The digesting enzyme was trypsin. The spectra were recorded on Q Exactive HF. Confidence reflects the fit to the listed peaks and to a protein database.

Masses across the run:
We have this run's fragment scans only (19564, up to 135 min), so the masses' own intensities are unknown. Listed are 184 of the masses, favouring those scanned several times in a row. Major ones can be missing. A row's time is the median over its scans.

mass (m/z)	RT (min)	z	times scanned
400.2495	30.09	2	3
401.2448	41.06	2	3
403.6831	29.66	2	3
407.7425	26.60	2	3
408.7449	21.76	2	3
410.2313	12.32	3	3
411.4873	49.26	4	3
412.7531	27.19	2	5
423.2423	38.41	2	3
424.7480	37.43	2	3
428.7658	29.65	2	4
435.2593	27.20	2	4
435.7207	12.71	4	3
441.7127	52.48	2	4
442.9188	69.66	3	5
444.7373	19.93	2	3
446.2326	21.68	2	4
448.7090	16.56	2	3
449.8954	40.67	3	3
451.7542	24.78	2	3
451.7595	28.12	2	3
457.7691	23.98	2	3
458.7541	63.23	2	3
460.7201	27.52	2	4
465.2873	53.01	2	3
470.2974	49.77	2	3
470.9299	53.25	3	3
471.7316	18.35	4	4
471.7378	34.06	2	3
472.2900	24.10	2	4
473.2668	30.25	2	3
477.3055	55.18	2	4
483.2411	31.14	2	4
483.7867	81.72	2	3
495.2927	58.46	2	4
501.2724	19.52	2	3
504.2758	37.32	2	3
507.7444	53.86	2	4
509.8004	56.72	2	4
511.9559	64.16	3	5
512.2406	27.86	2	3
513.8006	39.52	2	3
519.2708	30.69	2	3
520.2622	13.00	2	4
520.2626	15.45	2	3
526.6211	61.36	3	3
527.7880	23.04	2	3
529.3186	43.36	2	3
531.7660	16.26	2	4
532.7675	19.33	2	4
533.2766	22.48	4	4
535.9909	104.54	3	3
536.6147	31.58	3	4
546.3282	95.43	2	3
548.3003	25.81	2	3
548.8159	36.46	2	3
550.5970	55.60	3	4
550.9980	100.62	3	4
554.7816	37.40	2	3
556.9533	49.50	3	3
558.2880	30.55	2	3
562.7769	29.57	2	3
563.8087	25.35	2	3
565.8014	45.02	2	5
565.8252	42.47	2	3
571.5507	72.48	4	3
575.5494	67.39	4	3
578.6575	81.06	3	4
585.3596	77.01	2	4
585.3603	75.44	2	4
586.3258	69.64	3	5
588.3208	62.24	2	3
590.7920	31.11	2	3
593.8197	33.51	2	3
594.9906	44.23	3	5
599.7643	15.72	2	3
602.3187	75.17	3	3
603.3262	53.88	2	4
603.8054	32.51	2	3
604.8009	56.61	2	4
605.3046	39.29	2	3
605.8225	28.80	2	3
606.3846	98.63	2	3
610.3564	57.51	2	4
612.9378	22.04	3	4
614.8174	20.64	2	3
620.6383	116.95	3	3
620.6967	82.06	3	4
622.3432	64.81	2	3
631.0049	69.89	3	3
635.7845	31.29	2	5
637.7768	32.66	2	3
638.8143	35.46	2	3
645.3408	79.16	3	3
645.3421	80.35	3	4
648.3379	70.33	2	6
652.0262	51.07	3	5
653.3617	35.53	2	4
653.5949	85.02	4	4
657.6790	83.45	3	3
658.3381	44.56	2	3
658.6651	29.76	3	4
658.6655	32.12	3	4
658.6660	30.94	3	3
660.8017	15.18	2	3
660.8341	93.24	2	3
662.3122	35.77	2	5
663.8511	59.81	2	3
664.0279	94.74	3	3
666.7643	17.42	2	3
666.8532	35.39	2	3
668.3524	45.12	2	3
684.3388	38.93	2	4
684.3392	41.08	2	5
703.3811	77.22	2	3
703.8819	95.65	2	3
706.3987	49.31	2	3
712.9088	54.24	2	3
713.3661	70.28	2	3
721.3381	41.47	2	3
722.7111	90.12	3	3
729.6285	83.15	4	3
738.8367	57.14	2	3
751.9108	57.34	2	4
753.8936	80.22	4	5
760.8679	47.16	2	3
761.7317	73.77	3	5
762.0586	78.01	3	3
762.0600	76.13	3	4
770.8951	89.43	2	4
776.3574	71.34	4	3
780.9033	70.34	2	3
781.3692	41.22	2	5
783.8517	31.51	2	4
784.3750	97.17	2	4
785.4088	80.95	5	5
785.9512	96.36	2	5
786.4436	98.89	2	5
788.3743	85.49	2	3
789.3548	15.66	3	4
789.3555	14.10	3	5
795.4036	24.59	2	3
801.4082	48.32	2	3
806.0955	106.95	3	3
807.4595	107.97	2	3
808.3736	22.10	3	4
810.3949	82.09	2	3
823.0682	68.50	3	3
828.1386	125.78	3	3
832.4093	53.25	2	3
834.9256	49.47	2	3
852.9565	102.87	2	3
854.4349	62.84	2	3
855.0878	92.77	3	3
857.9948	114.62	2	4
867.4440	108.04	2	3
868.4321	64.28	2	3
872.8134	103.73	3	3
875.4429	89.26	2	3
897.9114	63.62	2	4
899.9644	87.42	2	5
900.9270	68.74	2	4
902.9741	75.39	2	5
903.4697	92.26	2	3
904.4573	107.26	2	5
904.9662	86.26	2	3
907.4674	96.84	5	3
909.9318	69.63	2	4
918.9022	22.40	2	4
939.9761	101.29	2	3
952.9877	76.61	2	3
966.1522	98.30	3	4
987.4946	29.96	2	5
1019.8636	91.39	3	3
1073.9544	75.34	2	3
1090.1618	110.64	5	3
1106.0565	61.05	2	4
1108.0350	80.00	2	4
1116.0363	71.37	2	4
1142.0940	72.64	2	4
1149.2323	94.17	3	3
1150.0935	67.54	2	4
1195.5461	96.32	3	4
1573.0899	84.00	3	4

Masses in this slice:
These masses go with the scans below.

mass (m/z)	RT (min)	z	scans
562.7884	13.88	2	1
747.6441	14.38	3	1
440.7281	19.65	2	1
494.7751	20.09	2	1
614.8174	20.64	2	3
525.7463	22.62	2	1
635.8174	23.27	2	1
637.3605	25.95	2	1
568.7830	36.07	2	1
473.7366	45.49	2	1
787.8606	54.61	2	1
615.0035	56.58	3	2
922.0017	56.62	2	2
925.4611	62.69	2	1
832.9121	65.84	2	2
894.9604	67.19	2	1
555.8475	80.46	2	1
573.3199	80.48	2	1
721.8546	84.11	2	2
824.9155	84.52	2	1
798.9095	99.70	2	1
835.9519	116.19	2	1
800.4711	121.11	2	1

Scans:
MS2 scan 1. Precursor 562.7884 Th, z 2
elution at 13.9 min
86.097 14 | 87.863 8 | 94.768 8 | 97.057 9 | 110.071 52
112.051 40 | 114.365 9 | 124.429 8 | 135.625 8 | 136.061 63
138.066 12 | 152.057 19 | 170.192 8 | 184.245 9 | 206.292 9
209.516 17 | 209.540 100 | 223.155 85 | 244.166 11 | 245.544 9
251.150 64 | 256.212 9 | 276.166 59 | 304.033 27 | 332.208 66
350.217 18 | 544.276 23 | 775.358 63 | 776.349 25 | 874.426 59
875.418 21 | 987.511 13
Best candidate: HIVPDATDTR
Posterior probability: 90%
Interpreted peaks: a2 at 223.155 | b3-H2O at 332.208 | b2 at 251.150 | y7 at 775.358 | y2 at 276.166 | y8 at 874.426 | imm H at 110.071 | b3 at 350.217 | imm L/I at 86.097 | y9 at 987.511

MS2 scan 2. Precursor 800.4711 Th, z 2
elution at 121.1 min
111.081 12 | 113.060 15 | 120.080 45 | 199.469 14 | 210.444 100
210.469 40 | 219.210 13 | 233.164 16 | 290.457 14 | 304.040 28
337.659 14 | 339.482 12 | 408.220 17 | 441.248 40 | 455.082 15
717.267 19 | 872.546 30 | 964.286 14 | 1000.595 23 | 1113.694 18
Best candidate: EPFLLQSLADLLIK
Posterior probability: 60%
Lower-ranked matches: anything else (prob. 40%)
Interpreted peaks: imm F at 120.080 | y8 at 872.546 | y9 at 1000.595 | y10 at 1113.694

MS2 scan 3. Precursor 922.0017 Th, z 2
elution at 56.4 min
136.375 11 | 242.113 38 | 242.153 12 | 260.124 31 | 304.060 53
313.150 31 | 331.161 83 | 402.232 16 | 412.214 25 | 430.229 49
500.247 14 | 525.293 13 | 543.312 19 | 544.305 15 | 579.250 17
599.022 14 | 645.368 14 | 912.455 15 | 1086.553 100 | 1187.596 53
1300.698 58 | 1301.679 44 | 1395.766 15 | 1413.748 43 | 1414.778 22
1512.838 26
Best candidate: STAAVILTPTENHFTLK
Posterior probability: 90%
Interpreted peaks: y9 at 1086.553 | b4 at 331.161 | y11 at 1300.698 | y10 at 1187.596 | b5 at 430.229 | y12 at 1413.748 | b3-H2O at 242.113 | b3 at 260.124 | b4-H2O at 313.150 | y13 at 1512.838 | b5-H2O at 412.214 | b6 at 543.312 | int(PTENH) at 579.250 | a5 at 402.232 | y12-H2O at 1395.766 | y5 at 645.368 | b6-H2O at 525.293

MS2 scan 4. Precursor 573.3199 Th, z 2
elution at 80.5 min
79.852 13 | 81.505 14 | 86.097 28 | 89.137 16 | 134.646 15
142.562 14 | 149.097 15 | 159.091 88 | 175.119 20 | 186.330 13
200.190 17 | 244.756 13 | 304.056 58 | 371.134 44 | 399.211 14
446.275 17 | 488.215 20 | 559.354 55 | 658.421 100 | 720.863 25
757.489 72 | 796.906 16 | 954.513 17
Best candidate: DSWVVLLGTR
Posterior probability: 99%
Interpreted peaks: y6 at 658.421 | imm W at 159.091 | y7 at 757.489 | y5 at 559.354 | b3-H2O at 371.134 | imm L/I at 86.097 | y1 at 175.119 | b4 at 488.215 | y4 at 446.275

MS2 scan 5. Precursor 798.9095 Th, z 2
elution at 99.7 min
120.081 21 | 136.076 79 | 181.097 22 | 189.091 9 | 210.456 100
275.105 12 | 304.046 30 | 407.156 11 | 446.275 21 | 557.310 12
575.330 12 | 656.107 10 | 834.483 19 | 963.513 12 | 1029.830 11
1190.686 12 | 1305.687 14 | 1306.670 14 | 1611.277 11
Best candidate: YQDNLEFLQWLK
Posterior probability: 90%
Interpreted peaks: imm Y at 136.076 | y3 at 446.275 | imm F at 120.081 | y6 at 834.483 | y10 at 1305.687 | y4-NH3 at 557.310 | b2-NH3 at 275.105 | y7 at 963.513 | b3 at 407.156

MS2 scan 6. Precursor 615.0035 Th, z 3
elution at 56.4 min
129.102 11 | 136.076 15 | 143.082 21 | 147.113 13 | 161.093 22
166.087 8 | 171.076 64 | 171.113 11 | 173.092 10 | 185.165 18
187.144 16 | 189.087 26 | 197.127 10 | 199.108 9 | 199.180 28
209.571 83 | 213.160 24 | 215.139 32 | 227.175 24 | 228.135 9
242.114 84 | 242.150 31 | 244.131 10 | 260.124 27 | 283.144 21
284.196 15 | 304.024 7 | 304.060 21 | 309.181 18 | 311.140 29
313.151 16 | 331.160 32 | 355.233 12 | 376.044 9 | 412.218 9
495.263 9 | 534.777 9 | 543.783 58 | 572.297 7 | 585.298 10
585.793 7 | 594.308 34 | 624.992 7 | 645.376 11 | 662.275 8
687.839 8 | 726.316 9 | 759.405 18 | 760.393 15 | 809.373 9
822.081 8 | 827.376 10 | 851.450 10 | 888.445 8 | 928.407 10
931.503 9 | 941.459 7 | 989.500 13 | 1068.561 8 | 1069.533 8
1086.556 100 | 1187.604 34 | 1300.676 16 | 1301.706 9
The same neutral mass as scan 3, at another charge and at about the same time. Recurring here: that scan's b3, b4, y5, y9, y10 and y11.
Best candidate: STAAVILTPTENHFTLK
Posterior probability: 99%
Interpreted peaks: y9 at 1086.556 | b3-H2O at 242.114 | b2-H2O at 171.076 | y9²⁺ at 543.783 | y10 at 1187.604 | y10²⁺ at 594.308 | b4 at 331.160 | int(LT) at 215.139 | int(AAV) at 242.150 | int(IL-CO) at 199.180 | b3 at 260.124 | b2 at 189.087 | int(VI) at 213.160 | int(IL) at 227.175 | a2 at 161.093 | int(AA) at 143.082 | y6 at 759.405 | int(VI-CO) at 185.165 | y11 at 1300.676 | int(LT-CO) at 187.144 | b4-H2O at 313.151 | int(AVI) at 284.196 | y1 at 147.113 | y8 at 989.500 | int(AAVI) at 355.233 | y1-H2O at 129.102 | int(AV) at 171.113 | y5 at 645.376 | int(TAA) at 244.131 | y10-H2O²⁺ at 585.298 | int(TA) at 173.092 | int(LT-H2O) at 197.127 | y9-H2O²⁺ at 534.777 | int(PTENHF) at 726.316 | b5-H2O at 412.218 | y8²⁺ at 495.263 | int(TP) at 199.108 | y7 at 888.445 | y9-NH3 at 1069.533 | y9-H2O at 1068.561 | y10-NH3²⁺ at 585.793

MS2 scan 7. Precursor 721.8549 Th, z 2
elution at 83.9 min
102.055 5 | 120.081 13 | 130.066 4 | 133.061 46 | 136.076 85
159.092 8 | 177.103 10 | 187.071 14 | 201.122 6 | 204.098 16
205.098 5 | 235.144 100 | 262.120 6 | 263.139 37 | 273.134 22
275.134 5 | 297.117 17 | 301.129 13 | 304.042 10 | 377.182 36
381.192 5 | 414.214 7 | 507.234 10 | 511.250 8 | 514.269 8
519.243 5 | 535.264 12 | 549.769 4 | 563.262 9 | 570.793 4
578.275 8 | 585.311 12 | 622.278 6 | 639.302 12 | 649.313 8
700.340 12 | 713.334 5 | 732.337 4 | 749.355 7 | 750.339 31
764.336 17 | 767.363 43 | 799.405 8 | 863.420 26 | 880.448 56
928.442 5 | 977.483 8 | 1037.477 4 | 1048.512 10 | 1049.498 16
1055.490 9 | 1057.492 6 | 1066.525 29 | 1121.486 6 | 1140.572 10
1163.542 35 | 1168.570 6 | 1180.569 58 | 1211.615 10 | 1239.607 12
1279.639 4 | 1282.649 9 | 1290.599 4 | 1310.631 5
Best candidate: no peptide assigned

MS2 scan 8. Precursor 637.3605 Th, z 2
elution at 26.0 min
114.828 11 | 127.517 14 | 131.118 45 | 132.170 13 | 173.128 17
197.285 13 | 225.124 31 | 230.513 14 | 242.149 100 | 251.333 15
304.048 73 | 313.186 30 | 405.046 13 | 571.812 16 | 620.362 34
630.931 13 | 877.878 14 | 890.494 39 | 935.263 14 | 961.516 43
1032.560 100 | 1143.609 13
Best candidate: LQAAGNVTSATLK
Posterior probability: 90%
Interpreted peaks: y11 at 1032.560 | b2 at 242.149 | y10 at 961.516 | y9 at 890.494 | y6 at 620.362 | b2-NH3 at 225.124 | b3 at 313.186 | y12-H2O²⁺ at 571.812 | y12-NH3 at 1143.609

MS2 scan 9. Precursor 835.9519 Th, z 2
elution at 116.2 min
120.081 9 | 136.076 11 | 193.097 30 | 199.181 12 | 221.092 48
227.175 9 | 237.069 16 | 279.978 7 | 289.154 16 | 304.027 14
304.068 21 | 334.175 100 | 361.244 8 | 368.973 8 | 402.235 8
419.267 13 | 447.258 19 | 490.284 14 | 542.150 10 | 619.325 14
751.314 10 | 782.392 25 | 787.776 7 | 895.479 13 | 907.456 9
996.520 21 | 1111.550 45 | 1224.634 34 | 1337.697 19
Best candidate: GYLLIDTLYEELTK
Posterior probability: 99%
Interpreted peaks: b3 at 334.175 | b2 at 221.092 | y9 at 1111.550 | y10 at 1224.634 | a2 at 193.097 | y6 at 782.392 | y8 at 996.520 | b4 at 447.258 | y5 at 619.325 | y4 at 490.284 | a4 at 419.267 | y7 at 895.479 | int(LL-CO) at 199.181 | imm Y at 136.076 | int(LL) at 227.175 | y3 at 361.244

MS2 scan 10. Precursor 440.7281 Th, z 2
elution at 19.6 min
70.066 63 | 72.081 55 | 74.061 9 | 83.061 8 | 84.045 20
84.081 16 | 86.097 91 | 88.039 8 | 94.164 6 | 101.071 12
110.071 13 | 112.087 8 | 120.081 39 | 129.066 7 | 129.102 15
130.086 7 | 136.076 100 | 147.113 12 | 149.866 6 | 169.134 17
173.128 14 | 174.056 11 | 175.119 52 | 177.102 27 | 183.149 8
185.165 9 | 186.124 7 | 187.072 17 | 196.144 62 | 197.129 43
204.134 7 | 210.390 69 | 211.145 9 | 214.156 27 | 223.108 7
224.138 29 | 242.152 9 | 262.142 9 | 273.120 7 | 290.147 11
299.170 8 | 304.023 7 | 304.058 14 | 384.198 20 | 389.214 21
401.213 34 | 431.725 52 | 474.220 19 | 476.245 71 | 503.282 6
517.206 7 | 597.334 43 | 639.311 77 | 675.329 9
Best candidate: QLYSVDR
Posterior probability: 99%
Interpreted peaks: imm Y at 136.076 | imm L/I at 86.097 | y5 at 639.311 | y4 at 476.245 | imm V at 72.081 | p-H2O²⁺ at 431.725 | y1 at 175.119 | b2-H2O at 224.138 | a2 at 214.156 | y3 at 389.214 | imm Q-NH3 at 84.045 | a1 at 101.071 | y2 at 290.147 | b2 at 242.152 | imm D at 88.039 | imm R-NH3 at 112.087 | y2-NH3 at 273.120

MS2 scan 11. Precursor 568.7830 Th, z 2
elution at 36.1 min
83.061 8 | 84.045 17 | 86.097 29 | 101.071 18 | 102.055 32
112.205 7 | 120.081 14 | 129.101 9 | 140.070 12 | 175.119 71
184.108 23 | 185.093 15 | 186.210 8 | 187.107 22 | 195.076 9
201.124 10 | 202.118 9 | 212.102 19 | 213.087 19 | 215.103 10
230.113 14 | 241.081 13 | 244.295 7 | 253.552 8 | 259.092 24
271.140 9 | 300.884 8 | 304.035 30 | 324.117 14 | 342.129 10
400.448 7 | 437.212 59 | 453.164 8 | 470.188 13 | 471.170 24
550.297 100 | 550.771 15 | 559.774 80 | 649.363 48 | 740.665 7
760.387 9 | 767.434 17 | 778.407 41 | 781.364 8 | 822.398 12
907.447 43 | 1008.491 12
Best candidate: QTEEVIFDR
Posterior probability: 99%
Interpreted peaks: y4 at 550.297 | p-H2O²⁺ at 559.774 | y1 at 175.119 | y3 at 437.212 | y5 at 649.363 | y7 at 907.447 | y6 at 778.407 | imm E at 102.055 | imm L/I at 86.097 | b4-NH3 at 471.170 | int(EE) at 259.092 | b2-H2O at 212.102 | b2-NH3 at 213.087 | a1 at 101.071 | imm E-H2O at 84.045 | imm F at 120.081 | b2 at 230.113 | int(EE-H2O) at 241.081 | b4-H2O at 470.188 | y8 at 1008.491 | b3-NH3 at 342.129 | y6-H2O at 760.387 | a2 at 202.118

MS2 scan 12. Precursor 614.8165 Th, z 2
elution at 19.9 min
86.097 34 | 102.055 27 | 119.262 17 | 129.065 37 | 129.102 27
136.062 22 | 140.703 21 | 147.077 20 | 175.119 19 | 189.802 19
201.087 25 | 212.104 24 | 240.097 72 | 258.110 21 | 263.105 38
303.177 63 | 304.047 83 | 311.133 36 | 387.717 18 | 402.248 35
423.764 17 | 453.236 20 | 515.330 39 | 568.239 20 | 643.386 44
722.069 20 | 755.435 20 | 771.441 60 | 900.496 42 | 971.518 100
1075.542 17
Best candidate: EQAEQQLVGAR
Posterior probability: 99%
Interpreted peaks: y9 at 971.518 | b2-H2O at 240.097 | y3 at 303.177 | y7 at 771.441 | y6 at 643.386 | y8 at 900.496 | y5 at 515.330 | int(GA) at 129.065 | b3-H2O at 311.133 | y4 at 402.248 | imm L/I at 86.097 | a1 at 102.055 | int(AE) at 201.087 | b2 at 258.110 | b5-H2O at 568.239 | y1 at 175.119

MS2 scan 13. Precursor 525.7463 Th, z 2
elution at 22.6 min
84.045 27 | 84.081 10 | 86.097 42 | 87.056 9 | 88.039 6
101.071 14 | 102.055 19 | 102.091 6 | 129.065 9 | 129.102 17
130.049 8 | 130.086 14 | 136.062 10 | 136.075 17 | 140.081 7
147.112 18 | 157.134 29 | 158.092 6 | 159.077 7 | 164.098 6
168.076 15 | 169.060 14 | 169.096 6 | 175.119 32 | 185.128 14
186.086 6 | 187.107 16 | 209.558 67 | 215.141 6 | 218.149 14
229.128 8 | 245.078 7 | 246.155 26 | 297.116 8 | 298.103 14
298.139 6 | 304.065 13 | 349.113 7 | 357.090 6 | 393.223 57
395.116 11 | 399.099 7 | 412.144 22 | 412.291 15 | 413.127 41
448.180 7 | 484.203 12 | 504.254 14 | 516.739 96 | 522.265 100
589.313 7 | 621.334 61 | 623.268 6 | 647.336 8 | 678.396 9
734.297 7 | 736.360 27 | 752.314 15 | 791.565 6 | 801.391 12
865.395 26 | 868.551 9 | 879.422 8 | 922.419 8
Best candidate: QGEDVEFAR
Posterior probability: 99%
Interpreted peaks: y4 at 522.265 | p-H2O²⁺ at 516.739 | y5 at 621.334 | y3 at 393.223 | b4-NH3 at 413.127 | y1 at 175.119 | y6 at 736.360 | imm E-H2O at 84.045 | y2 at 246.155 | y7 at 865.395 | b4-H2O at 412.144 | imm E at 102.055 | b2-H2O at 168.076 | b2-NH3 at 169.060 | y4-H2O at 504.254 | b3-NH3 at 298.103 | a1 at 101.071 | y2-NH3 at 229.128 | y8 at 922.419 | b3-H2O at 297.116 | int(ED) at 245.078 | imm D at 88.039 | a2 at 158.092 | b2 at 186.086

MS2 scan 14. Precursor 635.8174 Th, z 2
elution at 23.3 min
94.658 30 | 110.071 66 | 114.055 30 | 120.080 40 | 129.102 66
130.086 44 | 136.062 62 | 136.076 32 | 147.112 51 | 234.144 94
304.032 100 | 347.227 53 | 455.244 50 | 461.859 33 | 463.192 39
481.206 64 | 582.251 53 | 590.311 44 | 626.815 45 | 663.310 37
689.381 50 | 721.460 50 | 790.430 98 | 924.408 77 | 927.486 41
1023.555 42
Best candidate: [Acetyl]-AETHTVGADLSK
Posterior probability: 99%
Interpreted peaks: y8 at 790.430 | y2 at 234.144 | b9 at 924.408 | imm H at 110.071 | y1-H2O at 129.102 | b4 at 481.206 | y3 at 347.227 | b5 at 582.251 | y1 at 147.112 | y7 at 689.381 | y9-H2O²⁺ at 455.244 | p-H2O²⁺ at 626.815 | y6 at 590.311 | y1-NH3 at 130.086 | y9 at 927.486 | b4-H2O at 463.192 | b6-H2O at 663.310 | b1 at 114.055

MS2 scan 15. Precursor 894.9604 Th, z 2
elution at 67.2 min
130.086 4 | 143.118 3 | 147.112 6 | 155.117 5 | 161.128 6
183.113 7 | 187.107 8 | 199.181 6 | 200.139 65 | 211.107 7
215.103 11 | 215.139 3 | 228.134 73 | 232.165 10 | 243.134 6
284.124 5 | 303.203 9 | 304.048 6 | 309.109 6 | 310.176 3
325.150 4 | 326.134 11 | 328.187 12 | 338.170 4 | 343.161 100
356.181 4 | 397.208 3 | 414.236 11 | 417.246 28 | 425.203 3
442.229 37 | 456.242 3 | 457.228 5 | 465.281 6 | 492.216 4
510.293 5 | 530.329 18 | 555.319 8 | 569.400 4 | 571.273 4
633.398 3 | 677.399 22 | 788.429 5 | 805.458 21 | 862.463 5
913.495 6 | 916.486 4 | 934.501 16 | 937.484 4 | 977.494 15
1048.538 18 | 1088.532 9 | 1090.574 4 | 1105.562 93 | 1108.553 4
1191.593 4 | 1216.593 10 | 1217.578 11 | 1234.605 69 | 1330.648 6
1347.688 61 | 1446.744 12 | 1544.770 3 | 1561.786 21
Best candidate: no confident match

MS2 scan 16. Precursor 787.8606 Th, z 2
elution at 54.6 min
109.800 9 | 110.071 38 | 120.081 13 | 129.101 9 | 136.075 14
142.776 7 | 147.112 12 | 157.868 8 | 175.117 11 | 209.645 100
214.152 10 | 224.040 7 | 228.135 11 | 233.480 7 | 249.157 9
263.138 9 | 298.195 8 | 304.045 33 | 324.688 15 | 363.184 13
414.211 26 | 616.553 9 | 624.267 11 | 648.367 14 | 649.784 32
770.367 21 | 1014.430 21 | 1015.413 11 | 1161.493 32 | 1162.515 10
Best candidate: IYHFDEPYFTDK
Posterior probability: 99%
Interpreted peaks: imm H at 110.071 | y9 at 1161.493 | y10²⁺ at 649.784 | b3 at 414.211 | y8 at 1014.430 | y6 at 770.367 | imm Y at 136.075 | y3 at 363.184 | imm F at 120.081 | y1 at 147.112 | int(PYFTD) at 624.267 | a2 at 249.157 | y1-H2O at 129.101

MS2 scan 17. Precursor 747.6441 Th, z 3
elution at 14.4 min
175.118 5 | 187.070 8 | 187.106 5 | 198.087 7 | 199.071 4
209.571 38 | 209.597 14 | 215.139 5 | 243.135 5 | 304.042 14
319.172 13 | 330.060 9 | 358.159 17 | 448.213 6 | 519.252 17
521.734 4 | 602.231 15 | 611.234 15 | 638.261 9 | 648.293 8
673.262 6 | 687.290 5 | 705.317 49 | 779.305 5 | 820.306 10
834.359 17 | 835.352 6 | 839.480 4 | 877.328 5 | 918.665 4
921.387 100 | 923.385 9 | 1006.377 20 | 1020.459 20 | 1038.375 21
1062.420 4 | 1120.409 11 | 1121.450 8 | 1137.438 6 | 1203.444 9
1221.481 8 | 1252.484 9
Best candidate: YSHDSTEGENTVSEGEAEGSR
Posterior probability: 99%
Interpreted peaks: y9 at 921.387 | y7 at 705.317 | y10 at 1020.459 | b9 at 1006.377 | y8 at 834.359 | y5 at 519.252 | b11-H2O²⁺ at 602.231 | b11²⁺ at 611.234 | y3 at 319.172 | b10 at 1120.409 | b7 at 820.306 | b11-H2O at 1203.444 | b11 at 1221.481 | int(EG) at 187.070 | y6 at 648.293 | y4 at 448.213 | b6-H2O at 673.262 | b8 at 877.328 | int(VS) at 187.106 | y1 at 175.118

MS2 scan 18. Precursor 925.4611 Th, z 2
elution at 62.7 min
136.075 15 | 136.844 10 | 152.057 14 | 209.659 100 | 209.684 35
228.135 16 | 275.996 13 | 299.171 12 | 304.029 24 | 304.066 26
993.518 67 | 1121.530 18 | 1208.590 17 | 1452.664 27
Best candidate: GAVAVDESQPTTMLQFR
Posterior probability: 90%
Interpreted peaks: y8 at 993.518 | y12 at 1452.664 | b3 at 228.135 | b4 at 299.171

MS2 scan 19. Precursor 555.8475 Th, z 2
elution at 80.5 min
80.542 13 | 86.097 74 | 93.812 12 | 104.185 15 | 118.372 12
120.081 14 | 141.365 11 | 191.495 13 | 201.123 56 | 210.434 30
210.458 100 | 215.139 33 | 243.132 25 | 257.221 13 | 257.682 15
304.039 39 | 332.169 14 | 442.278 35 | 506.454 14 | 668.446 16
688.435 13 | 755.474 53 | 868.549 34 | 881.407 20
Best candidate: ELLSLLAVPR
Posterior probability: 90%
Interpreted peaks: imm L/I at 86.097 | int(LS) at 201.123 | y7 at 755.474 | y4 at 442.278 | y8 at 868.549 | a2 at 215.139 | b2 at 243.132 | y6 at 668.446

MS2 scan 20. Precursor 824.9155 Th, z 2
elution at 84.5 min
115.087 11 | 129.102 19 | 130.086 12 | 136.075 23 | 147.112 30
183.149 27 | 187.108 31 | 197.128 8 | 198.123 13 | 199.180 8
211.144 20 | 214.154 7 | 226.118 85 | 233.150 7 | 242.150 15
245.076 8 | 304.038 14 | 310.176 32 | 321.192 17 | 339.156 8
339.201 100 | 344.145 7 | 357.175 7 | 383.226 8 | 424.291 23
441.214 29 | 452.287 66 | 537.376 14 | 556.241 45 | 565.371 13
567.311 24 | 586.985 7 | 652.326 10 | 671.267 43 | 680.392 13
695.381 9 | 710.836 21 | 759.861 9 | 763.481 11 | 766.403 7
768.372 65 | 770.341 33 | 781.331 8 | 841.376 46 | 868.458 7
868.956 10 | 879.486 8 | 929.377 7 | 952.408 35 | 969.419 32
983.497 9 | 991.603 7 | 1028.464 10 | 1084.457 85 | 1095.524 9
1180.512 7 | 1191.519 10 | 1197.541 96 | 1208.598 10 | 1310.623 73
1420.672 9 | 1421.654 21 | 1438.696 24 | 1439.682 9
Best candidate: LPQLLDQAVDDMYK
Posterior probability: 99%
Interpreted peaks: b3 at 339.201 | y10 at 1197.541 | y9 at 1084.457 | int(PQ) at 226.118 | y11 at 1310.623 | b4 at 452.287 | y13²⁺ at 768.372 | y7 at 841.376 | y4 at 556.241 | y5 at 671.267 | y8-NH3 at 952.408 | y6 at 770.341 | y2 at 310.176 | y8 at 969.419 | y1 at 147.112 | y3 at 441.214 | a2 at 183.149 | int(PQLLD) at 567.311 | y12 at 1438.696 | imm Y at 136.075 | a4 at 424.291 | y12-H2O²⁺ at 710.836 | y12-NH3 at 1421.654 | b2 at 211.144 | y1-H2O at 129.102 | b3-H2O at 321.192 | int(QL) at 242.150 | a5 at 537.376 | b6 at 680.392 | int(PQ-CO) at 198.123 | b5 at 565.371 | y1-NH3 at 130.086 | b11 at 1208.598 | y13-NH3²⁺ at 759.861 | y12-H2O at 1420.672 | b8 at 879.486 | y10-NH3 at 1180.512 | int(QL-CO) at 214.154 | int(LDQ) at 357.175

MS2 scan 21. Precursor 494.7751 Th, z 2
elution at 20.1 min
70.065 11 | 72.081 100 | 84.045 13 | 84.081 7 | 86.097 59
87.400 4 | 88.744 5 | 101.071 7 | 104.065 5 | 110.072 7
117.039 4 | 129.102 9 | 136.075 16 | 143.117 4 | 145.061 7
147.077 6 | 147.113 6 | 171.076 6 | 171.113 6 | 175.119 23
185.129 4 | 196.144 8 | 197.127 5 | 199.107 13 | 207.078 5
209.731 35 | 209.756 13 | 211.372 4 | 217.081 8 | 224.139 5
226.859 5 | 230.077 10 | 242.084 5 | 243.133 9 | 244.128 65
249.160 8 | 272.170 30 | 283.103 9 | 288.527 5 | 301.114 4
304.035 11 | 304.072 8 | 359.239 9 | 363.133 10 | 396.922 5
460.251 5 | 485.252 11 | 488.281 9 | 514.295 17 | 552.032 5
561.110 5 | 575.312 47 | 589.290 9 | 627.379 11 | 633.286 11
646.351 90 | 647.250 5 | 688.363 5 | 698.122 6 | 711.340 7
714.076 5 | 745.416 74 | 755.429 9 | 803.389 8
Best candidate: SGVVASEAIR
Posterior probability: 99%
Interpreted peaks: imm V at 72.081 | y6 at 646.351 | y7 at 745.416 | b3 at 244.128 | imm L/I at 86.097 | y5 at 575.312 | y1 at 175.119 | imm E-H2O at 84.045 | y3 at 359.239 | y4 at 488.281 | int(SE) at 217.081 | b2 at 145.061 | int(VA) at 171.113 | int(VA-CO) at 143.117 | int(AI) at 185.129

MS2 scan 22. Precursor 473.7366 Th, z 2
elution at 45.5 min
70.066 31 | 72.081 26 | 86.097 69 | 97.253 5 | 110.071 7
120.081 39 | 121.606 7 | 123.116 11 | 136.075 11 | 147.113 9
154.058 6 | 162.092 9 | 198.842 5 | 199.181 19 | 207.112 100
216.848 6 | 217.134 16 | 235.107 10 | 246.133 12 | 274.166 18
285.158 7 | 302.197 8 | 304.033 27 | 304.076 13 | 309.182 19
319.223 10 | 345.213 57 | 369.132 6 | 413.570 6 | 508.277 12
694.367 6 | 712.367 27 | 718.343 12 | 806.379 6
Best candidate: SFGFYPTK
Posterior probability: 98%
Interpreted peaks: a2 at 207.112 | y3 at 345.213 | imm F at 120.081 | imm P at 70.066 | y6 at 712.367 | y4 at 508.277 | y4-NH3²⁺ at 246.133 | imm Y at 136.075 | b2 at 235.107 | y1 at 147.113

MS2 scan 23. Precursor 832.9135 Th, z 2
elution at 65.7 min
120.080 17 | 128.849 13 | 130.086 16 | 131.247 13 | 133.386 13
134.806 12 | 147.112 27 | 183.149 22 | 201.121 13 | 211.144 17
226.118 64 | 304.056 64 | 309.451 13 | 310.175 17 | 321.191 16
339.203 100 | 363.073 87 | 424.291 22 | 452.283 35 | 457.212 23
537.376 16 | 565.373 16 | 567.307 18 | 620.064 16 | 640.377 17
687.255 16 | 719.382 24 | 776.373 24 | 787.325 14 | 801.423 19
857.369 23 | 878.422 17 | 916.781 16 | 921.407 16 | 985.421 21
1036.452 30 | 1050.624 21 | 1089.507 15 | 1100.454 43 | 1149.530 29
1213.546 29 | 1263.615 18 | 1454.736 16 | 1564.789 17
Relative to scan 20, this peptide measures about 16.00 Da heavier. Recurring here: that scan's b2, b3, b4, b5, y1 and y2. Shifted by that mass: scan 20's y3 to 457.212, y5 to 687.255, y7 to 857.369, y8 to 985.421, y9 to 1100.454.
Best candidate: LPQLLDQAVDDM[Oxidation]YK
Posterior probability: 99%
Interpreted peaks: b3 at 339.203 | int(PQ) at 226.118 | y9 at 1100.454 | b4 at 452.283 | y9-CH4SO at 1036.452 | y10 at 1213.546 | y1 at 147.112 | y13²⁺ at 776.373 | y3 at 457.212 | y7 at 857.369 | a4 at 424.291 | a2 at 183.149 | y8 at 985.421 | b2 at 211.144 | y2 at 310.175 | y1-NH3 at 130.086 | b5 at 565.373 | a5 at 537.376 | y5 at 687.255 | b3-H2O at 321.191

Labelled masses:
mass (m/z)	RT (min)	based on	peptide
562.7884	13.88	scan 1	HIVPDATDTR
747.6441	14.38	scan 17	YSHDSTEGENTVSEGEAEGSR
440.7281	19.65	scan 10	QLYSVDR
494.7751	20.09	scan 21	SGVVASEAIR
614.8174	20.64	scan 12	EQAEQQLVGAR
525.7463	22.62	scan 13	QGEDVEFAR
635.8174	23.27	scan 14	[Acetyl]-AETHTVGADLSK
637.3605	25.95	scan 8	LQAAGNVTSATLK
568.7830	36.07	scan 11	QTEEVIFDR
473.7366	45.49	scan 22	SFGFYPTK
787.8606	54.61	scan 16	IYHFDEPYFTDK
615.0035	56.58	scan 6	STAAVILTPTENHFTLK
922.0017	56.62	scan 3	STAAVILTPTENHFTLK
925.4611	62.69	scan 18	GAVAVDESQPTTMLQFR
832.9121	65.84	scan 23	LPQLLDQAVDDM[Oxidation]YK
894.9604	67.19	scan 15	no label
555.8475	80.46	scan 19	ELLSLLAVPR
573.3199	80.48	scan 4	DSWVVLLGTR
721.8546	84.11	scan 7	no label
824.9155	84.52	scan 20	LPQLLDQAVDDMYK
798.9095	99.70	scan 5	YQDNLEFLQWLK
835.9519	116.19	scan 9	GYLLIDTLYEELTK
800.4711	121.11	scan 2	EPFLLQSLADLLIK (uncertain)